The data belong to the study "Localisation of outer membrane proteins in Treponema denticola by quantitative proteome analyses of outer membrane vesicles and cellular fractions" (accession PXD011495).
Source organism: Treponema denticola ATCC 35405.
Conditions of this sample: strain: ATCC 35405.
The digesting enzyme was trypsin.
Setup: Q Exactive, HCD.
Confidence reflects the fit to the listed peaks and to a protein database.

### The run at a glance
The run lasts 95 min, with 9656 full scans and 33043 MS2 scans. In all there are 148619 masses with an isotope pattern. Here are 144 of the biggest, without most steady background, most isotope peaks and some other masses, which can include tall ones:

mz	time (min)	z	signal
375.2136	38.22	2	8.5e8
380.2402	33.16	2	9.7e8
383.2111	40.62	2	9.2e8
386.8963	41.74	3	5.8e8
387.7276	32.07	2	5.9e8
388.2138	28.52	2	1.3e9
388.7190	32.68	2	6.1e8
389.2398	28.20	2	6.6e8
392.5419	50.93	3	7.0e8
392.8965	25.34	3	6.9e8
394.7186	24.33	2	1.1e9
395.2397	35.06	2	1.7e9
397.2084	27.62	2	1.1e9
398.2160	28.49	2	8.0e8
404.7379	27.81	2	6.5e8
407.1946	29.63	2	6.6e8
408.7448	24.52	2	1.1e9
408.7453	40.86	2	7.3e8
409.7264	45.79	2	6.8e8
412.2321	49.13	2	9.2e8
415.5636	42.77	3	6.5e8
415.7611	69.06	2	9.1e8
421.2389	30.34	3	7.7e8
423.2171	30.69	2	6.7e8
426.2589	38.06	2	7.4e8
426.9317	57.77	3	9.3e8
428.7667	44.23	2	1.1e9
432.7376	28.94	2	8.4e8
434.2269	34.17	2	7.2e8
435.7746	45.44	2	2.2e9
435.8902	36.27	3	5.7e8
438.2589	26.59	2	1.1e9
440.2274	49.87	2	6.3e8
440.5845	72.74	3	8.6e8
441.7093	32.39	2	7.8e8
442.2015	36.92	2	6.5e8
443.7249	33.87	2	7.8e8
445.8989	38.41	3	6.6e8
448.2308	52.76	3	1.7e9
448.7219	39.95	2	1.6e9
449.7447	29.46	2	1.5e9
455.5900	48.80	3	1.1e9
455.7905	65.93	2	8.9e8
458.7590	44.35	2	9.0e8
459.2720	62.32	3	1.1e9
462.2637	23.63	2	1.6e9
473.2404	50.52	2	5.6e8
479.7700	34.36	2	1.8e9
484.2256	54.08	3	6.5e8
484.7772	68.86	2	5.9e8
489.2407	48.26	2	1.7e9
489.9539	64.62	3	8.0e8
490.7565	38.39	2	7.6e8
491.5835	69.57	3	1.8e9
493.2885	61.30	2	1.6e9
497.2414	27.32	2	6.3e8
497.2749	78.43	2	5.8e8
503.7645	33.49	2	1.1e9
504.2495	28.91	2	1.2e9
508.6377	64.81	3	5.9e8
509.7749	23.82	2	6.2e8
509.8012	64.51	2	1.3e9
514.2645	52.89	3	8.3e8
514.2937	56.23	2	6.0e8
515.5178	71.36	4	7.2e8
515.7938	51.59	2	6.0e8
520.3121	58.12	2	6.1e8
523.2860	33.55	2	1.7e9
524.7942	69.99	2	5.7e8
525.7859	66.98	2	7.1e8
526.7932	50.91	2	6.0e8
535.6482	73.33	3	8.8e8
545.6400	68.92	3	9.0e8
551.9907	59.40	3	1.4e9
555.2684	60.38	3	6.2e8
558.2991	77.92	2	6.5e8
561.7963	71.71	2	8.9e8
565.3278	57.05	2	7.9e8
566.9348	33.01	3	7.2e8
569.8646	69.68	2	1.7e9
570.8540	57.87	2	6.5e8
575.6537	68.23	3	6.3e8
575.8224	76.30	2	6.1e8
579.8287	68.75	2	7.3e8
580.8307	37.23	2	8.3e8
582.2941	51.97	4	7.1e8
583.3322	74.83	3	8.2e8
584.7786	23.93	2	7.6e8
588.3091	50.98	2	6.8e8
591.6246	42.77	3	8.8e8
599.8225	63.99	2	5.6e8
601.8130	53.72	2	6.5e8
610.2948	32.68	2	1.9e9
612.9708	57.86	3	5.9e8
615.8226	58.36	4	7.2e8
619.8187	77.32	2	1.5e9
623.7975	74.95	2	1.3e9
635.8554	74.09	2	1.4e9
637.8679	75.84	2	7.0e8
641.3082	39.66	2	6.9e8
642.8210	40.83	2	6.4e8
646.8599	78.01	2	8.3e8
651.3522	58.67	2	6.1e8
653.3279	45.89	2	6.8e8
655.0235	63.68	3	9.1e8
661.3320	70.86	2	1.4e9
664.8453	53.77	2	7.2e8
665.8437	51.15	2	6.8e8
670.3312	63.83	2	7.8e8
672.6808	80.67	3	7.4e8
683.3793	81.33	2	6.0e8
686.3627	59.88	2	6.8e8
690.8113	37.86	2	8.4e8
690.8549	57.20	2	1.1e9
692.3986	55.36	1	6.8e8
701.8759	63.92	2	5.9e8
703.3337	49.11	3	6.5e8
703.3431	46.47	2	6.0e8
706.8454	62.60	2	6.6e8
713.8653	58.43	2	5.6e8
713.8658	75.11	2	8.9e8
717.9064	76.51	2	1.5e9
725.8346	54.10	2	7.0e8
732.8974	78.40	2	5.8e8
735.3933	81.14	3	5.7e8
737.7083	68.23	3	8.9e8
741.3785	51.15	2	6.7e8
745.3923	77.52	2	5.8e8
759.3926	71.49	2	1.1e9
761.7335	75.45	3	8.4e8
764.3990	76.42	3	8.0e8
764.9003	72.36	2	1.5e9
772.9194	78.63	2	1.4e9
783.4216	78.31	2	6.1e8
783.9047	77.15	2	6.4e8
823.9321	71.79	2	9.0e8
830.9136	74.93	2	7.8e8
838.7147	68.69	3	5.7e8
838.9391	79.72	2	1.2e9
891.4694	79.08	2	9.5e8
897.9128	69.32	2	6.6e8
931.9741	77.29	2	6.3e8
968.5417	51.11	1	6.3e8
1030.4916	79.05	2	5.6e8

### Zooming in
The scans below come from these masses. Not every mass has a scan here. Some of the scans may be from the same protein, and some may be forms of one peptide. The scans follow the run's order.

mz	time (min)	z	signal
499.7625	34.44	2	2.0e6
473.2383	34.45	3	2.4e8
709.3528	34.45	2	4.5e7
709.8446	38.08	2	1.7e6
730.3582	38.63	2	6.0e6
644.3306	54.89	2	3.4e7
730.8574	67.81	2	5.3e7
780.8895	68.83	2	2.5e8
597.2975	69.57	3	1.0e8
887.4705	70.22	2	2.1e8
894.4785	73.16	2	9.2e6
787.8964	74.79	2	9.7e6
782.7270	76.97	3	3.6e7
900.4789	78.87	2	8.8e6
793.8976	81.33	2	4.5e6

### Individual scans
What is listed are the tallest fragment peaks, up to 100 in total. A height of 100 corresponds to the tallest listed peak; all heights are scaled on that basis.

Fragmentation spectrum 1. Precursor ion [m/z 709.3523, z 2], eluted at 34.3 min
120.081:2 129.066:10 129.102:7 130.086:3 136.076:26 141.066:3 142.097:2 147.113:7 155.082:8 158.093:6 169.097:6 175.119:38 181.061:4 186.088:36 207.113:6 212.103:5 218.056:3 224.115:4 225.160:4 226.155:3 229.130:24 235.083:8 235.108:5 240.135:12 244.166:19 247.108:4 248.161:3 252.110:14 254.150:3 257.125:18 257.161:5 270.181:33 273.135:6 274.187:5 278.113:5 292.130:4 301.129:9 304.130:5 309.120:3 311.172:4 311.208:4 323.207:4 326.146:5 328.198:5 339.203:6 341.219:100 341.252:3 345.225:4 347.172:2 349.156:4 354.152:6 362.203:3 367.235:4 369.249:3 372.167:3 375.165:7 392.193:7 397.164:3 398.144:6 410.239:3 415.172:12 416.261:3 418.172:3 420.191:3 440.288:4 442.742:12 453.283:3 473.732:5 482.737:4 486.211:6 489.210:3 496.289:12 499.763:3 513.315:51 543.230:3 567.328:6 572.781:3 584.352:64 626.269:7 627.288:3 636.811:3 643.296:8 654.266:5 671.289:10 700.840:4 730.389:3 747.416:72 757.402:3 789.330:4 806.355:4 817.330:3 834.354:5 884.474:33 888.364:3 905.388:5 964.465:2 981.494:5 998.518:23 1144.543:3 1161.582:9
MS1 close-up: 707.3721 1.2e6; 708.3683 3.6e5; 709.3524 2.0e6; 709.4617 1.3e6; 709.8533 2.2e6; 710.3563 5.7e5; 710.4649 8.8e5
Best candidate: GAGAYNHYAPAAVR - 0.99
Marked peaks: y1 +R 175.119, y2 +V 274.187, y3 +A 345.225, y4 +A 416.261, y5 +P 513.315, y6 +A 584.352, y7 +Y 747.416, y8 +H 884.474, y8 2+ 442.742, y9 +N 998.518, y9 2+ 499.763, y10 +Y 1161.582, b2 +GA 129.066, b3 +G 186.088, b4 +A 257.125, b5 +Y 420.191, b7 +NH 671.289, b8 +Y 834.354, b9 +A 905.388, y2-NH3 257.161, y3-NH3 328.198, y5-NH3 496.289, y6-NH3 567.328, y7-NH3 730.389, y9-NH3 981.494, y10-NH3 2+ 572.781, y12-NH3 2+ 636.811, b7-NH3 654.266, b8-NH3 817.330, b9-NH3 888.364, a3 158.093, a4 229.130, a5 392.193, a7 643.296, a8 806.355, p-NH3 2+ 700.840, internal-AP 169.097, internal-AY-CO 207.113, internal-NH-CO 224.115, internal-AY 235.108, internal-APA 240.135, internal-NH 252.110, internal-HY-CO 273.135, internal-YN 278.113, internal-GAY 292.130, internal-HY 301.129, internal-APAA 311.172, internal-PAAV 339.203, internal-HYA 372.167, internal-YNH 415.172, internal-AYNH 486.211, immonium Y 136.076

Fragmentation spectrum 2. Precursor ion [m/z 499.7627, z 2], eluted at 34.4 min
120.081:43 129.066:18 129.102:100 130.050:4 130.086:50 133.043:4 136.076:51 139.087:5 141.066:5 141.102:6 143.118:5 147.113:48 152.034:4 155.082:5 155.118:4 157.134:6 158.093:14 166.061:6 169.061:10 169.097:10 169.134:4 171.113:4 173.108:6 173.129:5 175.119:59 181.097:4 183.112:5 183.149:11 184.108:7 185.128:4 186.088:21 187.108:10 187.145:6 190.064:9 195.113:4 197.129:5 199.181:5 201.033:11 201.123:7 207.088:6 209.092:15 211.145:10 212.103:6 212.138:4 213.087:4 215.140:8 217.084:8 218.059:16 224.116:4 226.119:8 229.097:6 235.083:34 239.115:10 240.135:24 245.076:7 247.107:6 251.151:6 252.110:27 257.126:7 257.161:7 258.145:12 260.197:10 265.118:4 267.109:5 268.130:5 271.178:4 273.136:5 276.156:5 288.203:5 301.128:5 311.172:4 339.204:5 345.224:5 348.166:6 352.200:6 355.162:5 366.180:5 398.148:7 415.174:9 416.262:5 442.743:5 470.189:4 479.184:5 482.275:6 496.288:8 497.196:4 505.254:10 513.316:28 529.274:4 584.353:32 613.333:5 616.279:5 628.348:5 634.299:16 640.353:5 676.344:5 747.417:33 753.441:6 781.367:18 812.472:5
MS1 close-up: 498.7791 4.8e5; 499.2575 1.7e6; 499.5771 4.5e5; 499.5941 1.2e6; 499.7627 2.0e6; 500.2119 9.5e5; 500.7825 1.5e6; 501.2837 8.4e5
Compared with scan 1, this peptide measures about 419.18 Da lighter. The two peak together, so the shorter may have broken off the longer in the ion source. Recurring here: that scan's y1, y3, y4, y5, y6, y7 and y8 2+. Shifted by that mass: scan 1's b7 to 252.110 (b2 here), b8 to 415.174 (b3 here).
Best candidate: NHYAPAAVR - 0.99
Marked peaks: y1 +R 175.119, y3 +AV 345.224, y4 +A 416.262, y5 +P 513.316, y5 2+ 257.161, y6 +A 584.353, y7 +Y 747.417, y8 2+ +H 442.743, b2 +NH 252.110, b3 +Y 415.174, y1-NH3 158.093, y5-NH3 496.288, b2-NH3 235.083, b3-NH3 398.148, a2 224.116, internal-APA 240.135, internal-APAA 311.172, internal-PAAV 339.204, immonium Y 136.076

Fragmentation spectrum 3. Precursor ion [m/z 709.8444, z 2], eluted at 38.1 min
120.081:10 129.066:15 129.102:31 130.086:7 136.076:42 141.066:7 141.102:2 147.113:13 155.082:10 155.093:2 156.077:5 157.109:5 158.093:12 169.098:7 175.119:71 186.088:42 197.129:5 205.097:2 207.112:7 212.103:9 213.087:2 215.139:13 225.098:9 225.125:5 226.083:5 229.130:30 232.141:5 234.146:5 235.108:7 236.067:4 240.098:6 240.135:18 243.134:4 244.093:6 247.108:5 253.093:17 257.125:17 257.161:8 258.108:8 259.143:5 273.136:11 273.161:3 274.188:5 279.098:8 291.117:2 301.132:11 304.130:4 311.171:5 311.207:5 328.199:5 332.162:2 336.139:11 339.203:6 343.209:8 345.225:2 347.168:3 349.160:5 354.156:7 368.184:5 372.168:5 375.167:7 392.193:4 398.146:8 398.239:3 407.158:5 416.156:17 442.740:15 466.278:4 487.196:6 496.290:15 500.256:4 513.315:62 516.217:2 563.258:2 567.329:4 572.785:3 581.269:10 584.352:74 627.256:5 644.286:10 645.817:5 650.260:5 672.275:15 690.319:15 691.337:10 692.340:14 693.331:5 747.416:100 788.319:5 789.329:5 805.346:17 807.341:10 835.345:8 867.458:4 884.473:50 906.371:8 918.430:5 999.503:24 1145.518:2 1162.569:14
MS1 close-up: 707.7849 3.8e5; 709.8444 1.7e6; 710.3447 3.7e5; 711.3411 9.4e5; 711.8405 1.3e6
Compared with scan 1, the neutral mass is about 0.98 Da heavier. The peaks in common include that scan's y1, y2, y3, y5, y6, y7, y8 and y8 2+. Moved by the same mass, divided by the ion's charge: that scan's b7 to 672.275, b8 to 835.345, b9 to 906.371, y9 to 999.503, y9 2+ to 500.256.
Best candidate: GAGAYN(deam)HYAPAAVR - 0.99
Marked peaks: y1 +R 175.119, y2 +V 274.188, y3 +A 345.225, y5 +PA 513.315, y6 +A 584.352, y7 +Y 747.416, y8 +H 884.473, y8 2+ 442.740, y9 +N(deam) 999.503, y9 2+ 500.256, y10 +Y 1162.569, y12 2+ +GA 645.817, b2 +GA 129.066, b3 +G 186.088, b4 +A 257.125, b7 +YN(deam)H 672.275, b8 +Y 835.345, b9 +A 906.371, y1-H2O 157.109, y2-NH3 257.161, y3-NH3 328.199, y5-NH3 496.290, y6-NH3 567.329, a3 158.093, a4 229.130, a8 807.341, internal-AP-CO 141.102, internal-AP 169.098, internal-AY-CO 207.112, internal-N(deam)H-CO 225.098, internal-AY 235.108, internal-APA 240.135, internal-N(deam)H 253.093, internal-HY-CO 273.136, internal-YN(deam) 279.098, internal-HY 301.132, internal-APAA 311.171, internal-YAP 332.162, internal-PAAV 339.203, internal-HYA 372.168, internal-GAYN(deam) 407.158, internal-YN(deam)H 416.156, internal-AYN(deam)H 487.196, immonium Y 136.076

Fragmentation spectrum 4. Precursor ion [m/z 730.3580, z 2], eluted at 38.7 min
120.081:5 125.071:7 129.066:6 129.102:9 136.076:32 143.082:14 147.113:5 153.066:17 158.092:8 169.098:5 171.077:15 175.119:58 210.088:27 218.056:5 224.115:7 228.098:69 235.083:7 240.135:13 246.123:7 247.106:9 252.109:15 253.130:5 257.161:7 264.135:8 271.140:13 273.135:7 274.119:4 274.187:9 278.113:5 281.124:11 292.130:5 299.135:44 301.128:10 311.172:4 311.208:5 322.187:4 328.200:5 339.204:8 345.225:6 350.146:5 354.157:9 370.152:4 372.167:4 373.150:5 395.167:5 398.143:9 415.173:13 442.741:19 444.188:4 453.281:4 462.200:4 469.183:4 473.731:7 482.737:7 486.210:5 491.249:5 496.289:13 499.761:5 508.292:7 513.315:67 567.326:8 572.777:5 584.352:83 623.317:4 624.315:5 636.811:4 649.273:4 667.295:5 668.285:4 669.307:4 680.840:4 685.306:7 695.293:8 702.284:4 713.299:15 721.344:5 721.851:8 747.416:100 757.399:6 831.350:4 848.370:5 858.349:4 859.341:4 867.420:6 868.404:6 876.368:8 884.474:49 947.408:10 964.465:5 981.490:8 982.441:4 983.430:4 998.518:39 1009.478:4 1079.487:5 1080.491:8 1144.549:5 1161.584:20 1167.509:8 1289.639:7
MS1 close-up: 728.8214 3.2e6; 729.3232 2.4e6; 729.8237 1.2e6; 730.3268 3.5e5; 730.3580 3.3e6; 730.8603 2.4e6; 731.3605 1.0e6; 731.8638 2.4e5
Compared with scan 1, this peptide measures about 42.01 Da heavier. The peaks in common include that scan's y5, y6, y7, y8, y8 2+, y9, y9 2+ and y10. Moved by the same mass: scan 1's b2 to 171.077, b3 to 228.098, b4 to 299.135, b5 to 462.200, b7 to 713.299.
Best candidate: (ac)-GAGAYNHYAPAAVR - 0.85; alternatively anything else - 0.15
Marked peaks: y1 +R 175.119, y2 +V 274.187, y3 +A 345.225, y5 +PA 513.315, y6 +A 584.352, y7 +Y 747.416, y8 +H 884.474, y8 2+ 442.741, y9 +N 998.518, y9 2+ 499.761, y10 +Y 1161.584, y12 +GA 1289.639, y13 2+ +A 680.840, b2 +(ac)-GA 171.077, b3 +G 228.098, b4 +A 299.135, b5 +Y 462.200, b7 +NH 713.299, b8 +Y 876.368, b9 +A 947.408, y1-NH3 158.092, y2-NH3 257.161, y3-NH3 328.200, y5-NH3 496.289, y6-NH3 567.326, y9-NH3 981.490, y9-NH3 2+ 491.249, y10-NH3 1144.549, y10-NH3 2+ 572.777, y12-NH3 2+ 636.811, b2-H2O 153.066, b3-H2O 210.088, b4-H2O 281.124, b5-H2O 444.188, b7-H2O 695.293, b8-H2O 858.349, b8-NH3 859.341, a2 143.082, a4 271.140, a7 685.306, a8 848.370, p-NH3 2+ 721.851, internal-AG 129.066, internal-AP 169.098, internal-NH-CO 224.115, internal-APA 240.135, internal-NH 252.109, internal-HY-CO 273.135, internal-YN 278.113, internal-GAY 292.130, internal-HY 301.128, internal-APAA 311.172, internal-PAAV 339.204, internal-HYA 372.167, internal-YNH 415.173, internal-AYNH 486.210, immonium Y 136.076

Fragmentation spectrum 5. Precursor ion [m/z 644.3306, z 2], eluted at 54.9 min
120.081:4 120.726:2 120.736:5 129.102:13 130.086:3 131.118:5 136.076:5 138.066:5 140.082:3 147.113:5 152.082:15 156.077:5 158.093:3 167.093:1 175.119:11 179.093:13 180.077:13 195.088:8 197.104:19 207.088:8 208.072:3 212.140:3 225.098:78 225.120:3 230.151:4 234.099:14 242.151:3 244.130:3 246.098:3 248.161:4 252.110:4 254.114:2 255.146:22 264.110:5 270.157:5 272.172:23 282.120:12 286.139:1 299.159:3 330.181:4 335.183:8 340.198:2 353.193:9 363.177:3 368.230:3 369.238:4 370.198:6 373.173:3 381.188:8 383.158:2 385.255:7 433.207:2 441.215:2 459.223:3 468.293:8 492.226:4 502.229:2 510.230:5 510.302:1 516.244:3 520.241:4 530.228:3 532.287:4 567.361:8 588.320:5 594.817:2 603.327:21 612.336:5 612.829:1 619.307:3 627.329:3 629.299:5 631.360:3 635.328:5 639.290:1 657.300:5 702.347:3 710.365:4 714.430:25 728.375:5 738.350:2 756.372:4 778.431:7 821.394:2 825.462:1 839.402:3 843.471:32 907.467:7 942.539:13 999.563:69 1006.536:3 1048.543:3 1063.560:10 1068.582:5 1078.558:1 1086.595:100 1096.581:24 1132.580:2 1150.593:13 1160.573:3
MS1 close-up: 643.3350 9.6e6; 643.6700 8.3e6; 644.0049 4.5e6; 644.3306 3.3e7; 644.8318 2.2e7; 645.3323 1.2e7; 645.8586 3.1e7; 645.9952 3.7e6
Best candidate: HSGVEFVM(ox)IPR - 0.99
Marked peaks: y1 +R 175.119, y2 +P 272.172, y3 +I 385.255, y4 +M(ox) 532.287, y5 +V 631.360, y6 +F 778.431, y7 +E 907.467, y8 +V 1006.536, y9 +G 1063.560, y10 +S 1150.593, b2 +HS 225.098, b3 +G 282.120, b4 +V 381.188, b5 +E 510.230, b6 +F 657.300, b7 +V 756.372, y1-NH3 158.093, y2-NH3 255.146, y3-NH3 368.230, y4-CH4SO 468.293, y5-CH4SO 567.361, y6-CH4SO 714.430, y7-CH4SO 843.471, y8-CH4SO 942.539, y9-CH4SO 999.563, y10-CH4SO 1086.595, y10-H2O 1132.580, b2-H2O 207.088, b3-H2O 264.110, b4-H2O 363.177, b6-H2O 639.290, b7-H2O 738.350, b8-CH4SO 839.402, a2 197.104, a4 353.193, a7 728.375, p-H2O 2+ 635.328, internal-SGV 244.130, internal-GVE 286.139, internal-SGVE 373.173, internal-GVEF 433.207, immonium F 120.081

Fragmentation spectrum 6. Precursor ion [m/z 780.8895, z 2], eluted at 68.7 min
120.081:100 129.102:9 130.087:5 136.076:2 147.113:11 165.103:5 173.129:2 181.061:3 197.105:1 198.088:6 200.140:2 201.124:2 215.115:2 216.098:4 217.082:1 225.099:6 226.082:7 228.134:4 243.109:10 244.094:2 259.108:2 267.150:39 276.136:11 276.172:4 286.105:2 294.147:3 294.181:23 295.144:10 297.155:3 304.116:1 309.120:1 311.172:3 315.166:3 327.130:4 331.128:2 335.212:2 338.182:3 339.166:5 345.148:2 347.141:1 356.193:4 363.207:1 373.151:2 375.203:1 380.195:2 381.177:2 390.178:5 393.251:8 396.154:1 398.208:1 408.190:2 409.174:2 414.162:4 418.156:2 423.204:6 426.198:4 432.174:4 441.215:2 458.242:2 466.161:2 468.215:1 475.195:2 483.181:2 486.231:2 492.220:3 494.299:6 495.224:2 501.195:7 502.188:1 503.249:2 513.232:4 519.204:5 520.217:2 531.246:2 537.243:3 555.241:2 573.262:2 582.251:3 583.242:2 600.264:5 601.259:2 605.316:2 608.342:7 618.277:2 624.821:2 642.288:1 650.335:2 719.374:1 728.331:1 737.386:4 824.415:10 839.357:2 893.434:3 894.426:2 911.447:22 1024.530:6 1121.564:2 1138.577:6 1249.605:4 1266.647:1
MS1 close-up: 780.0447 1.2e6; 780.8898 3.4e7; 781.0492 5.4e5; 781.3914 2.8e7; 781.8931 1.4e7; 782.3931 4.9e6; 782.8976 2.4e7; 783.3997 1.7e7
Best candidate: FFQNLSSENTVFK - 0.99
Marked peaks: y1 +K 147.113, y2 +F 294.181, y3 +V 393.251, y4 +T 494.299, y5 +N 608.342, y6 +E 737.386, y7 +S 824.415, y8 +S 911.447, y9 +L 1024.530, y10 +N 1138.577, y11 +Q 1266.647, b2 +FF 295.144, b3 +Q 423.204, b4 +N 537.243, b5 +L 650.335, y1-H2O 129.102, y1-NH3 130.087, y2-H2O 276.172, y6-H2O 719.374, y8-H2O 893.434, y8-NH3 894.426, y11-H2O 2+ 624.821, b4-NH3 520.217, a2 267.150, internal-LS-CO 173.129, internal-NT-H2O 198.088, internal-NL-CO 200.140, internal-LS 201.124, internal-QN-CO 215.115, internal-NT 216.098, internal-SE 217.082, internal-EN-H2O 226.082, internal-NL 228.134, internal-QN 243.109, internal-EN 244.094, internal-FQ 276.136, internal-SSE-H2O 286.105, internal-NLS-H2O 297.155, internal-SSE 304.116, internal-NLS 315.166, internal-SEN 331.128, internal-QNL 356.193, internal-FQN 390.178, internal-SSEN 418.156, internal-SENT 432.174, immonium F 120.081

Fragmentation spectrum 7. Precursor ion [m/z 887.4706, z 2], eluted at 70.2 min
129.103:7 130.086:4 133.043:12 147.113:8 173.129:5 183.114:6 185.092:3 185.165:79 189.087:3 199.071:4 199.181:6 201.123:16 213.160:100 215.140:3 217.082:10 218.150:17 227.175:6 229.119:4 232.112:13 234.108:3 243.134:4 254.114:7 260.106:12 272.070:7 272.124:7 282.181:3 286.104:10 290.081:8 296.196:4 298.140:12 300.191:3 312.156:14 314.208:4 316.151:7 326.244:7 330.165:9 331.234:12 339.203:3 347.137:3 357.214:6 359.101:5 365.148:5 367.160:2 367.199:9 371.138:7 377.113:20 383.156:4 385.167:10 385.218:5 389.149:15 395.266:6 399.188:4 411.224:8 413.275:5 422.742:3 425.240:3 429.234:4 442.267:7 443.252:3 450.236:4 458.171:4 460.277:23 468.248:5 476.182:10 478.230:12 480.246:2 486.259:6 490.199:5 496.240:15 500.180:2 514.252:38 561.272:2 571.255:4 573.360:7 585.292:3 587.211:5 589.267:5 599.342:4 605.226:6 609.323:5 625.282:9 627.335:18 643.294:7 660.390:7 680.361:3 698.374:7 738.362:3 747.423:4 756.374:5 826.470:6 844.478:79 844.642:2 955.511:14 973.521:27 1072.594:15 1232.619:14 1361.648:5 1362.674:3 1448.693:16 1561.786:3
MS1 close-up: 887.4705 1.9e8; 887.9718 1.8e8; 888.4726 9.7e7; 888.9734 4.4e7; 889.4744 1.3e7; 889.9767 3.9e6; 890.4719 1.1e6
Best candidate: VLISEC(cam)VEPSSIEIAK - 0.99
Marked peaks: y1 +K 147.113, y2 +A 218.150, y3 +I 331.234, y4 +E 460.277, y5 +I 573.360, y6 +S 660.390, y7 +S 747.423, y8 +P 844.478, y8 2+ 422.742, y9 +E 973.521, y10 +V 1072.594, y11 +C(cam) 1232.619, y13 +SE 1448.693, y14 +I 1561.786, b2 +VL 213.160, b3 +I 326.244, b4 +S 413.275, y1-H2O 129.103, y1-NH3 130.086, y2-NH3 201.123, y3-NH3 314.208, y4-H2O 442.267, y4-NH3 443.252, y8-H2O 826.470, y9-H2O 955.511, b4-H2O 395.266, a2 185.165, internal-PS 185.092, internal-SE-CO 189.087, internal-SE-H2O 199.071, internal-LI-CO 199.181, internal-IE-CO 215.140, internal-SE 217.082, internal-LI 227.175, internal-VE 229.119, internal-C(cam)V-CO 232.112, internal-IE 243.134, internal-PSS-H2O 254.114, internal-C(cam)V 260.106, internal-EC(cam)-H2O 272.070, internal-PSS 272.124, internal-EC(cam) 290.081, internal-ISE-H2O 312.156, internal-ISE 330.165, internal-SEC(cam)-H2O 359.101, internal-EC(cam)V-H2O 371.138, internal-SEC(cam) 377.113, internal-EC(cam)V 389.149, internal-SEC(cam)V 476.182, internal-ISEC(cam) 490.199, internal-PSSIE 514.252, internal-PSSIEI 627.335, immonium C(cam) 133.043

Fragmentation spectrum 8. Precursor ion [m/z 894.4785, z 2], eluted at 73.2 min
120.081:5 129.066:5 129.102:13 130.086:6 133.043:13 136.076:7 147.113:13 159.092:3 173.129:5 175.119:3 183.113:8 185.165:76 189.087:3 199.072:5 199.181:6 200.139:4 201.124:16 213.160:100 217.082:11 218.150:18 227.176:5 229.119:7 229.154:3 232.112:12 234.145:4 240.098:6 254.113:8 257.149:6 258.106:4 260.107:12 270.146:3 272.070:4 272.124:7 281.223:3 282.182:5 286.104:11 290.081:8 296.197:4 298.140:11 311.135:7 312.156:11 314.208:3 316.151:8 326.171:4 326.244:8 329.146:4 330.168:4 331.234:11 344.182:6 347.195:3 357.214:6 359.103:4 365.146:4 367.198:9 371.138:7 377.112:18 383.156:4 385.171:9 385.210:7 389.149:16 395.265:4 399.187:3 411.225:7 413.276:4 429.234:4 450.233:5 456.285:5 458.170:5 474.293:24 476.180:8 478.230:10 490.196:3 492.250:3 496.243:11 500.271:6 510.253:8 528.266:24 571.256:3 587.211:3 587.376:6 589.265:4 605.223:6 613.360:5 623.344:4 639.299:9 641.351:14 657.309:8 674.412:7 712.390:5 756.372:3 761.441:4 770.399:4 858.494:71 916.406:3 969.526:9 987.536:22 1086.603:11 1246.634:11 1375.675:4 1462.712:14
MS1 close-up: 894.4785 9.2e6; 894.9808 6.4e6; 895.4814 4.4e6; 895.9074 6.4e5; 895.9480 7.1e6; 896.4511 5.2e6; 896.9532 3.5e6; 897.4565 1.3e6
Relative to scan 7, this peptide measures about 14.02 Da heavier. Shared peaks include scan 7's b2, b3, b4, y1, y2 and y3. Moved by the same mass: that scan's y4 to 474.293, y5 to 587.376, y6 to 674.412, y7 to 761.441, y8 to 858.494.
Best candidate: VLISEC(cam)VEPSSIE(me)IAK - 0.90
Marked peaks: y1 +K 147.113, y2 +A 218.150, y3 +I 331.234, y4 +E(me) 474.293, y5 +I 587.376, y6 +S 674.412, y7 +S 761.441, y8 +P 858.494, y9 +E 987.536, y10 +V 1086.603, y11 +C(cam) 1246.634, y12 +E 1375.675, y13 +S 1462.712, b2 +VL 213.160, b3 +I 326.244, b4 +S 413.276, y1-H2O 129.102, y1-NH3 130.086, y2-H2O 200.139, y2-NH3 201.124, y3-NH3 314.208, y4-H2O 456.285, y9-H2O 969.526, b4-H2O 395.265, a2 185.165, internal-SE-CO 189.087, internal-SE-H2O 199.072, internal-LI-CO 199.181, internal-SE 217.082, internal-LI 227.176, internal-VE 229.119, internal-IE(me)-CO 229.154, internal-C(cam)V-CO 232.112, internal-PSS-H2O 254.113, internal-IE(me) 257.149, internal-C(cam)V 260.107, internal-EC(cam)-H2O 272.070, internal-PSS 272.124, internal-EC(cam) 290.081, internal-ISE-H2O 312.156, internal-VEP 326.171, internal-ISE 330.168, internal-SIE(me) 344.182, internal-SEC(cam)-H2O 359.103, internal-EC(cam)V-H2O 371.138, internal-SEC(cam) 377.112, internal-PSSI 385.210, internal-EC(cam)V 389.149, internal-SEC(cam)V 476.180, internal-ISEC(cam) 490.196, internal-PSSIE(me) 528.266, internal-PSSIE(me)I 641.351, immonium C(cam) 133.043

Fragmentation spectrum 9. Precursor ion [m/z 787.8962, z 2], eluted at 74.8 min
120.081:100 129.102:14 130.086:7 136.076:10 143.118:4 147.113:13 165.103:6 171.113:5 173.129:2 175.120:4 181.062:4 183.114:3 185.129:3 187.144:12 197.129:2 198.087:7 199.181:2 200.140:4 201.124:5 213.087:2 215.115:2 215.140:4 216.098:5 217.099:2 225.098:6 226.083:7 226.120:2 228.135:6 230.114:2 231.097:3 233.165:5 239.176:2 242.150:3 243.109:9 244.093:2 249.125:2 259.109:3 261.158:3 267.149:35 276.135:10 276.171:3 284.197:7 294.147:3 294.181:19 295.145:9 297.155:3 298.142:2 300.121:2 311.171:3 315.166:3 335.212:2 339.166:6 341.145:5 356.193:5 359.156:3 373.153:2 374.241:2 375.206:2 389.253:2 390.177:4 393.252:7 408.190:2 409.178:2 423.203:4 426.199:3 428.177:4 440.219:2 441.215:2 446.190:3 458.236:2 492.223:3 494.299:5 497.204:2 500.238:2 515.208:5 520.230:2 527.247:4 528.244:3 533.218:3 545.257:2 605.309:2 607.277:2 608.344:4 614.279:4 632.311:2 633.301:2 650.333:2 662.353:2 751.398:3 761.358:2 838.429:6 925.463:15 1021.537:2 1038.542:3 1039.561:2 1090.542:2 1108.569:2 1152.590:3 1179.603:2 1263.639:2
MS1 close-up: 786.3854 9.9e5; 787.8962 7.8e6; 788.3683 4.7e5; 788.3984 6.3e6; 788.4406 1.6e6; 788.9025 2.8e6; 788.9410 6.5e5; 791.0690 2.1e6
Relative to scan 6, this peptide measures about 14.01 Da heavier. The peaks in common include that scan's b2, b3, b5, y1, y2, y3, y4 and y5. Moved by the same mass: that scan's y6 to 751.398, y7 to 838.429, y8 to 925.463, y9 to 1038.542, y10 to 1152.590.
Best candidate: FFQNLSSE(me)NTVFK - 0.90
Marked peaks: y1 +K 147.113, y2 +F 294.181, y3 +V 393.252, y4 +T 494.299, y5 +N 608.344, y6 +E(me) 751.398, y7 +S 838.429, y8 +S 925.463, y9 +L 1038.542, y10 +N 1152.590, b2 +FF 295.145, b3 +Q 423.203, b5 +NL 650.333, y1-H2O 129.102, y1-NH3 130.086, y2-H2O 276.171, b5-H2O 632.311, b5-NH3 633.301, a2 267.149, internal-LS-CO 173.129, internal-LS-H2O 183.114, internal-NT-H2O 198.087, internal-NL-CO 200.140, internal-LS 201.124, internal-SE(me)-H2O 213.087, internal-QN-CO 215.115, internal-NT 216.098, internal-NL 228.135, internal-SE(me) 231.097, internal-QN 243.109, internal-FQ 276.135, internal-NLS-H2O 297.155, internal-NLS 315.166, internal-E(me)NT-H2O 341.145, internal-QNL 356.193, internal-E(me)NT 359.156, internal-FQN 390.177, internal-SE(me)NT 446.190, immonium F 120.081

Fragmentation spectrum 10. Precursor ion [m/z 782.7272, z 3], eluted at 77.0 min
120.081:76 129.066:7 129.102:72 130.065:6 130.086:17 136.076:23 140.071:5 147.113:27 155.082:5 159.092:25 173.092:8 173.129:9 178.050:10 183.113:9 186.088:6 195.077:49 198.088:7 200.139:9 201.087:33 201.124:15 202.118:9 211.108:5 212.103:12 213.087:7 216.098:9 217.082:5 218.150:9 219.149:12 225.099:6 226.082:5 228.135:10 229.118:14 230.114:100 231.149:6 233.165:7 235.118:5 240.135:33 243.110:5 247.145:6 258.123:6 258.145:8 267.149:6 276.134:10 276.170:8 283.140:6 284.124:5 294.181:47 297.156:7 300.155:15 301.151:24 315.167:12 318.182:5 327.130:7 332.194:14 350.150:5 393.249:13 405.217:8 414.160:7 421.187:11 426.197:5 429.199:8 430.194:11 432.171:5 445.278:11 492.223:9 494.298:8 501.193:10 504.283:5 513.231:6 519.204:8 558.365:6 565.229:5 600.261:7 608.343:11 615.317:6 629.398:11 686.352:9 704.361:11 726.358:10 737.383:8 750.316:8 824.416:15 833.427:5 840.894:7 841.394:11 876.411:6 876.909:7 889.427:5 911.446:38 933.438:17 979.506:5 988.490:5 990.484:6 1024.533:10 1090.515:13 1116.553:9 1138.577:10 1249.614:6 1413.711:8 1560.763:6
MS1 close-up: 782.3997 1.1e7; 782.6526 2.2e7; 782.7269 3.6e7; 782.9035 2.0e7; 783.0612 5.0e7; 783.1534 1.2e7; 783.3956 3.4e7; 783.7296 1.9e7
Against scan 6, the neutral mass is about 785.40 Da heavier. Recurring here: scan 6's y3, y4, y5, y6, y7, y8, y9 and y10.
Best candidate: TQAEVEKFFQNLSSENTVFK - 0.99
Marked peaks: y1 +K 147.113, y2 +F 294.181, y3 +V 393.249, y4 +T 494.298, y5 +N 608.343, y6 +E 737.383, y7 +S 824.416, y8 +S 911.446, y9 +L 1024.533, y10 +N 1138.577, y12 +FQ 1413.711, y13 +F 1560.763, b2 +TQ 230.114, b3 +A 301.151, b4 +E 430.194, y1-H2O 129.102, y1-NH3 130.086, y2-H2O 276.170, y11-NH3 1249.614, b2-H2O 212.103, b2-NH3 213.087, b3-H2O 283.140, b3-NH3 284.124, a2 202.118, internal-NLS-H2O 297.156, internal-AEV 300.155, internal-NLS 315.167, internal-EKF 405.217, internal-AEVE 429.199, internal-SENT 432.171, internal-VEKF 504.283, immonium F 120.081

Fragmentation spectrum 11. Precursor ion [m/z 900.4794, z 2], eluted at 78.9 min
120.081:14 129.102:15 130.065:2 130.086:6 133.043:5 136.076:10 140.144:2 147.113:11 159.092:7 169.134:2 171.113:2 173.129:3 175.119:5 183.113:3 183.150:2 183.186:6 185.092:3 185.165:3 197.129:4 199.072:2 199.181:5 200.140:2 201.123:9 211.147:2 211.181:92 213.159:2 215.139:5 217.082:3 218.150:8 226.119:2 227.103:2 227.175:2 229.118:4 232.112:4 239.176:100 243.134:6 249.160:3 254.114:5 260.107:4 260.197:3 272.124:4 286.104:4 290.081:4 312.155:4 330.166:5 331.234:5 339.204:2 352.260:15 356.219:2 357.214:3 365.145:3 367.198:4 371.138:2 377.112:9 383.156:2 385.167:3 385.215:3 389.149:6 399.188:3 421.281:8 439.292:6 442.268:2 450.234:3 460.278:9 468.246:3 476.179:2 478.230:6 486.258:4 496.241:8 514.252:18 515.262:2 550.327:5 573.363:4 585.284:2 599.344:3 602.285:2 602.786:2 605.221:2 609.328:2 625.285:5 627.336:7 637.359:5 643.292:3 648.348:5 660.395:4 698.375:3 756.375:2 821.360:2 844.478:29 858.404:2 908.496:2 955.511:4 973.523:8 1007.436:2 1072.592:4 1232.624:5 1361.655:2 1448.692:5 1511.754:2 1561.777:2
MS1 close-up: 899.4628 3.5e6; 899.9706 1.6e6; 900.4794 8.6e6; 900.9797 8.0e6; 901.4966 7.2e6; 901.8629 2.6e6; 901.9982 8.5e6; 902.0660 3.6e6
Against scan 7, this peptide measures about 26.02 Da heavier. Recurring here: that scan's y5, y6, y8, y9, y10, y11, y13 and y14. Moved by the same mass: scan 7's b2 to 239.176, b3 to 352.260, b4 to 439.292.
Best candidate: (+26)-VLISEC(cam)VEPSSIEIAK - 0.85; alternatively anything else - 0.15
Marked peaks: y1 +K 147.113, y2 +A 218.150, y3 +I 331.234, y4 +E 460.278, y5 +I 573.363, y6 +S 660.395, y8 +PS 844.478, y9 +E 973.523, y10 +V 1072.592, y11 +C(cam) 1232.624, y12 +E 1361.655, y13 +S 1448.692, y14 +I 1561.777, b2 +(+26)-VL 239.176, b3 +I 352.260, b4 +S 439.292, y1-H2O 129.102, y1-NH3 130.086, y2-H2O 200.140, y2-NH3 201.123, y4-H2O 442.268, y9-H2O 955.511, b4-H2O 421.281, b5-H2O 550.327, a2 211.181, internal-PS 185.092, internal-SE-H2O 199.072, internal-LI-CO 199.181, internal-IE-CO 215.139, internal-SE 217.082, internal-EP 227.103, internal-LI 227.175, internal-VE 229.118, internal-C(cam)V-CO 232.112, internal-IE 243.134, internal-PSS-H2O 254.114, internal-C(cam)V 260.107, internal-PSS 272.124, internal-EC(cam) 290.081, internal-ISE-H2O 312.155, internal-ISE 330.166, internal-IEI 356.219, internal-EC(cam)V-H2O 371.138, internal-SEC(cam) 377.112, internal-EC(cam)V 389.149, internal-SEC(cam)V 476.179, internal-PSSIE 514.252, internal-PSSIEI 627.336, immonium C(cam) 133.043

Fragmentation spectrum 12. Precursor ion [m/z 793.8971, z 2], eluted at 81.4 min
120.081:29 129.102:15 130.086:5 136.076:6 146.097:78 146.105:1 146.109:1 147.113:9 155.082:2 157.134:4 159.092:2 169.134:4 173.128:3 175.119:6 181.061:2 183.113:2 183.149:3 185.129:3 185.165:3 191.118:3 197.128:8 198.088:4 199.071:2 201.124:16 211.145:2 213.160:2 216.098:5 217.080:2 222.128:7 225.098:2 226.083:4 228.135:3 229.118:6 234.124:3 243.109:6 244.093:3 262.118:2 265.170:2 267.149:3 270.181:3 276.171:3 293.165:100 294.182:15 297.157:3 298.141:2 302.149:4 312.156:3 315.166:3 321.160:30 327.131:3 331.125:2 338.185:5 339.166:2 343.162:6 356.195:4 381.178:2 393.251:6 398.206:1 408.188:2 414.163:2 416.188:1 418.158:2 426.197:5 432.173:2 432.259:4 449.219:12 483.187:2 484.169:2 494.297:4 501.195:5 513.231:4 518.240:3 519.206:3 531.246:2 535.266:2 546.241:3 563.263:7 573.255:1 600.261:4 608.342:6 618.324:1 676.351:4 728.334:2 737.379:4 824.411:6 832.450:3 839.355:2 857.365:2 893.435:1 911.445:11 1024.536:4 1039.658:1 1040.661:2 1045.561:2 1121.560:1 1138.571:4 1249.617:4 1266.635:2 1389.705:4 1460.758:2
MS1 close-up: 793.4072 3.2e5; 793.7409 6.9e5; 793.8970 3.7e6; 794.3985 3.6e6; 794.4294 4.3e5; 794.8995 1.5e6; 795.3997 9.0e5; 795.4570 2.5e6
Relative to scan 6, this peptide measures about 26.02 Da heavier. The peaks in common include that scan's y4, y5, y6, y7, y8, y9, y10 and y11. Shifted by that mass: scan 6's b2 to 321.160, b3 to 449.219, b4 to 563.263, b5 to 676.351.
Best candidate: (+26)-FFQNLSSENTVFK - 0.85; alternatively anything else - 0.15
Marked peaks: y1 +K 147.113, y2 +F 294.182, y3 +V 393.251, y4 +T 494.297, y5 +N 608.342, y6 +E 737.379, y7 +S 824.411, y8 +S 911.445, y9 +L 1024.536, y10 +N 1138.571, y11 +Q 1266.635, b2 +(+26)-FF 321.160, b3 +Q 449.219, b4 +N 563.263, b5 +L 676.351, y1-H2O 129.102, y1-NH3 130.086, y2-H2O 276.171, y8-H2O 893.435, y10-NH3 1121.560, y11-NH3 1249.617, b4-NH3 546.241, a1 146.097, a2 293.165, a4 535.266, internal-LS-CO 173.128, internal-LS-H2O 183.113, internal-NT-H2O 198.088, internal-LS 201.124, internal-NT 216.098, internal-EN-H2O 226.083, internal-NL 228.135, internal-QN 243.109, internal-EN 244.093, internal-NLS-H2O 297.157, internal-NLS 315.166, internal-SEN 331.125, internal-QNL 356.195, internal-SSEN 418.158, internal-SENT 432.173, immonium F 120.081

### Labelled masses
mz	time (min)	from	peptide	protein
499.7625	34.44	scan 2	NHYAPAAVR	gcvP1
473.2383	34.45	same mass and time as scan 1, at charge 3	GAGAYNHYAPAAVR	gcvP1
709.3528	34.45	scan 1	GAGAYNHYAPAAVR	gcvP1
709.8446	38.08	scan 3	GAGAYN(deam)HYAPAAVR	gcvP1
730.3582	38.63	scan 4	(ac)-GAGAYNHYAPAAVR	gcvP1
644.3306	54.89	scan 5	HSGVEFVM(ox)IPR	gcvP1
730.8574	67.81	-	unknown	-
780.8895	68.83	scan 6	FFQNLSSENTVFK	gcvP1
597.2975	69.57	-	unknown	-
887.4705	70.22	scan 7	VLISEC(cam)VEPSSIEIAK	gcvP1
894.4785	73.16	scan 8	VLISEC(cam)VEPSSIE(me)IAK	gcvP1
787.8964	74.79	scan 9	FFQNLSSE(me)NTVFK	gcvP1
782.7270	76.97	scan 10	TQAEVEKFFQNLSSENTVFK	gcvP1
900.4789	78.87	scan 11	(+26)-VLISEC(cam)VEPSSIEIAK	gcvP1
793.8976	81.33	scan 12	(+26)-FFQNLSSENTVFK	gcvP1

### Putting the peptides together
- Scans 1, 2, 3, 4, 5, 6, 7, 8, 9, 10, 11 and 12: 6 peptides of Glycine cleavage system P protein, subunit 1 (gcvP1, Q73M84). These scans cover residues 45-64, 69-82, 151-166 and 171-181 of its 434 residues.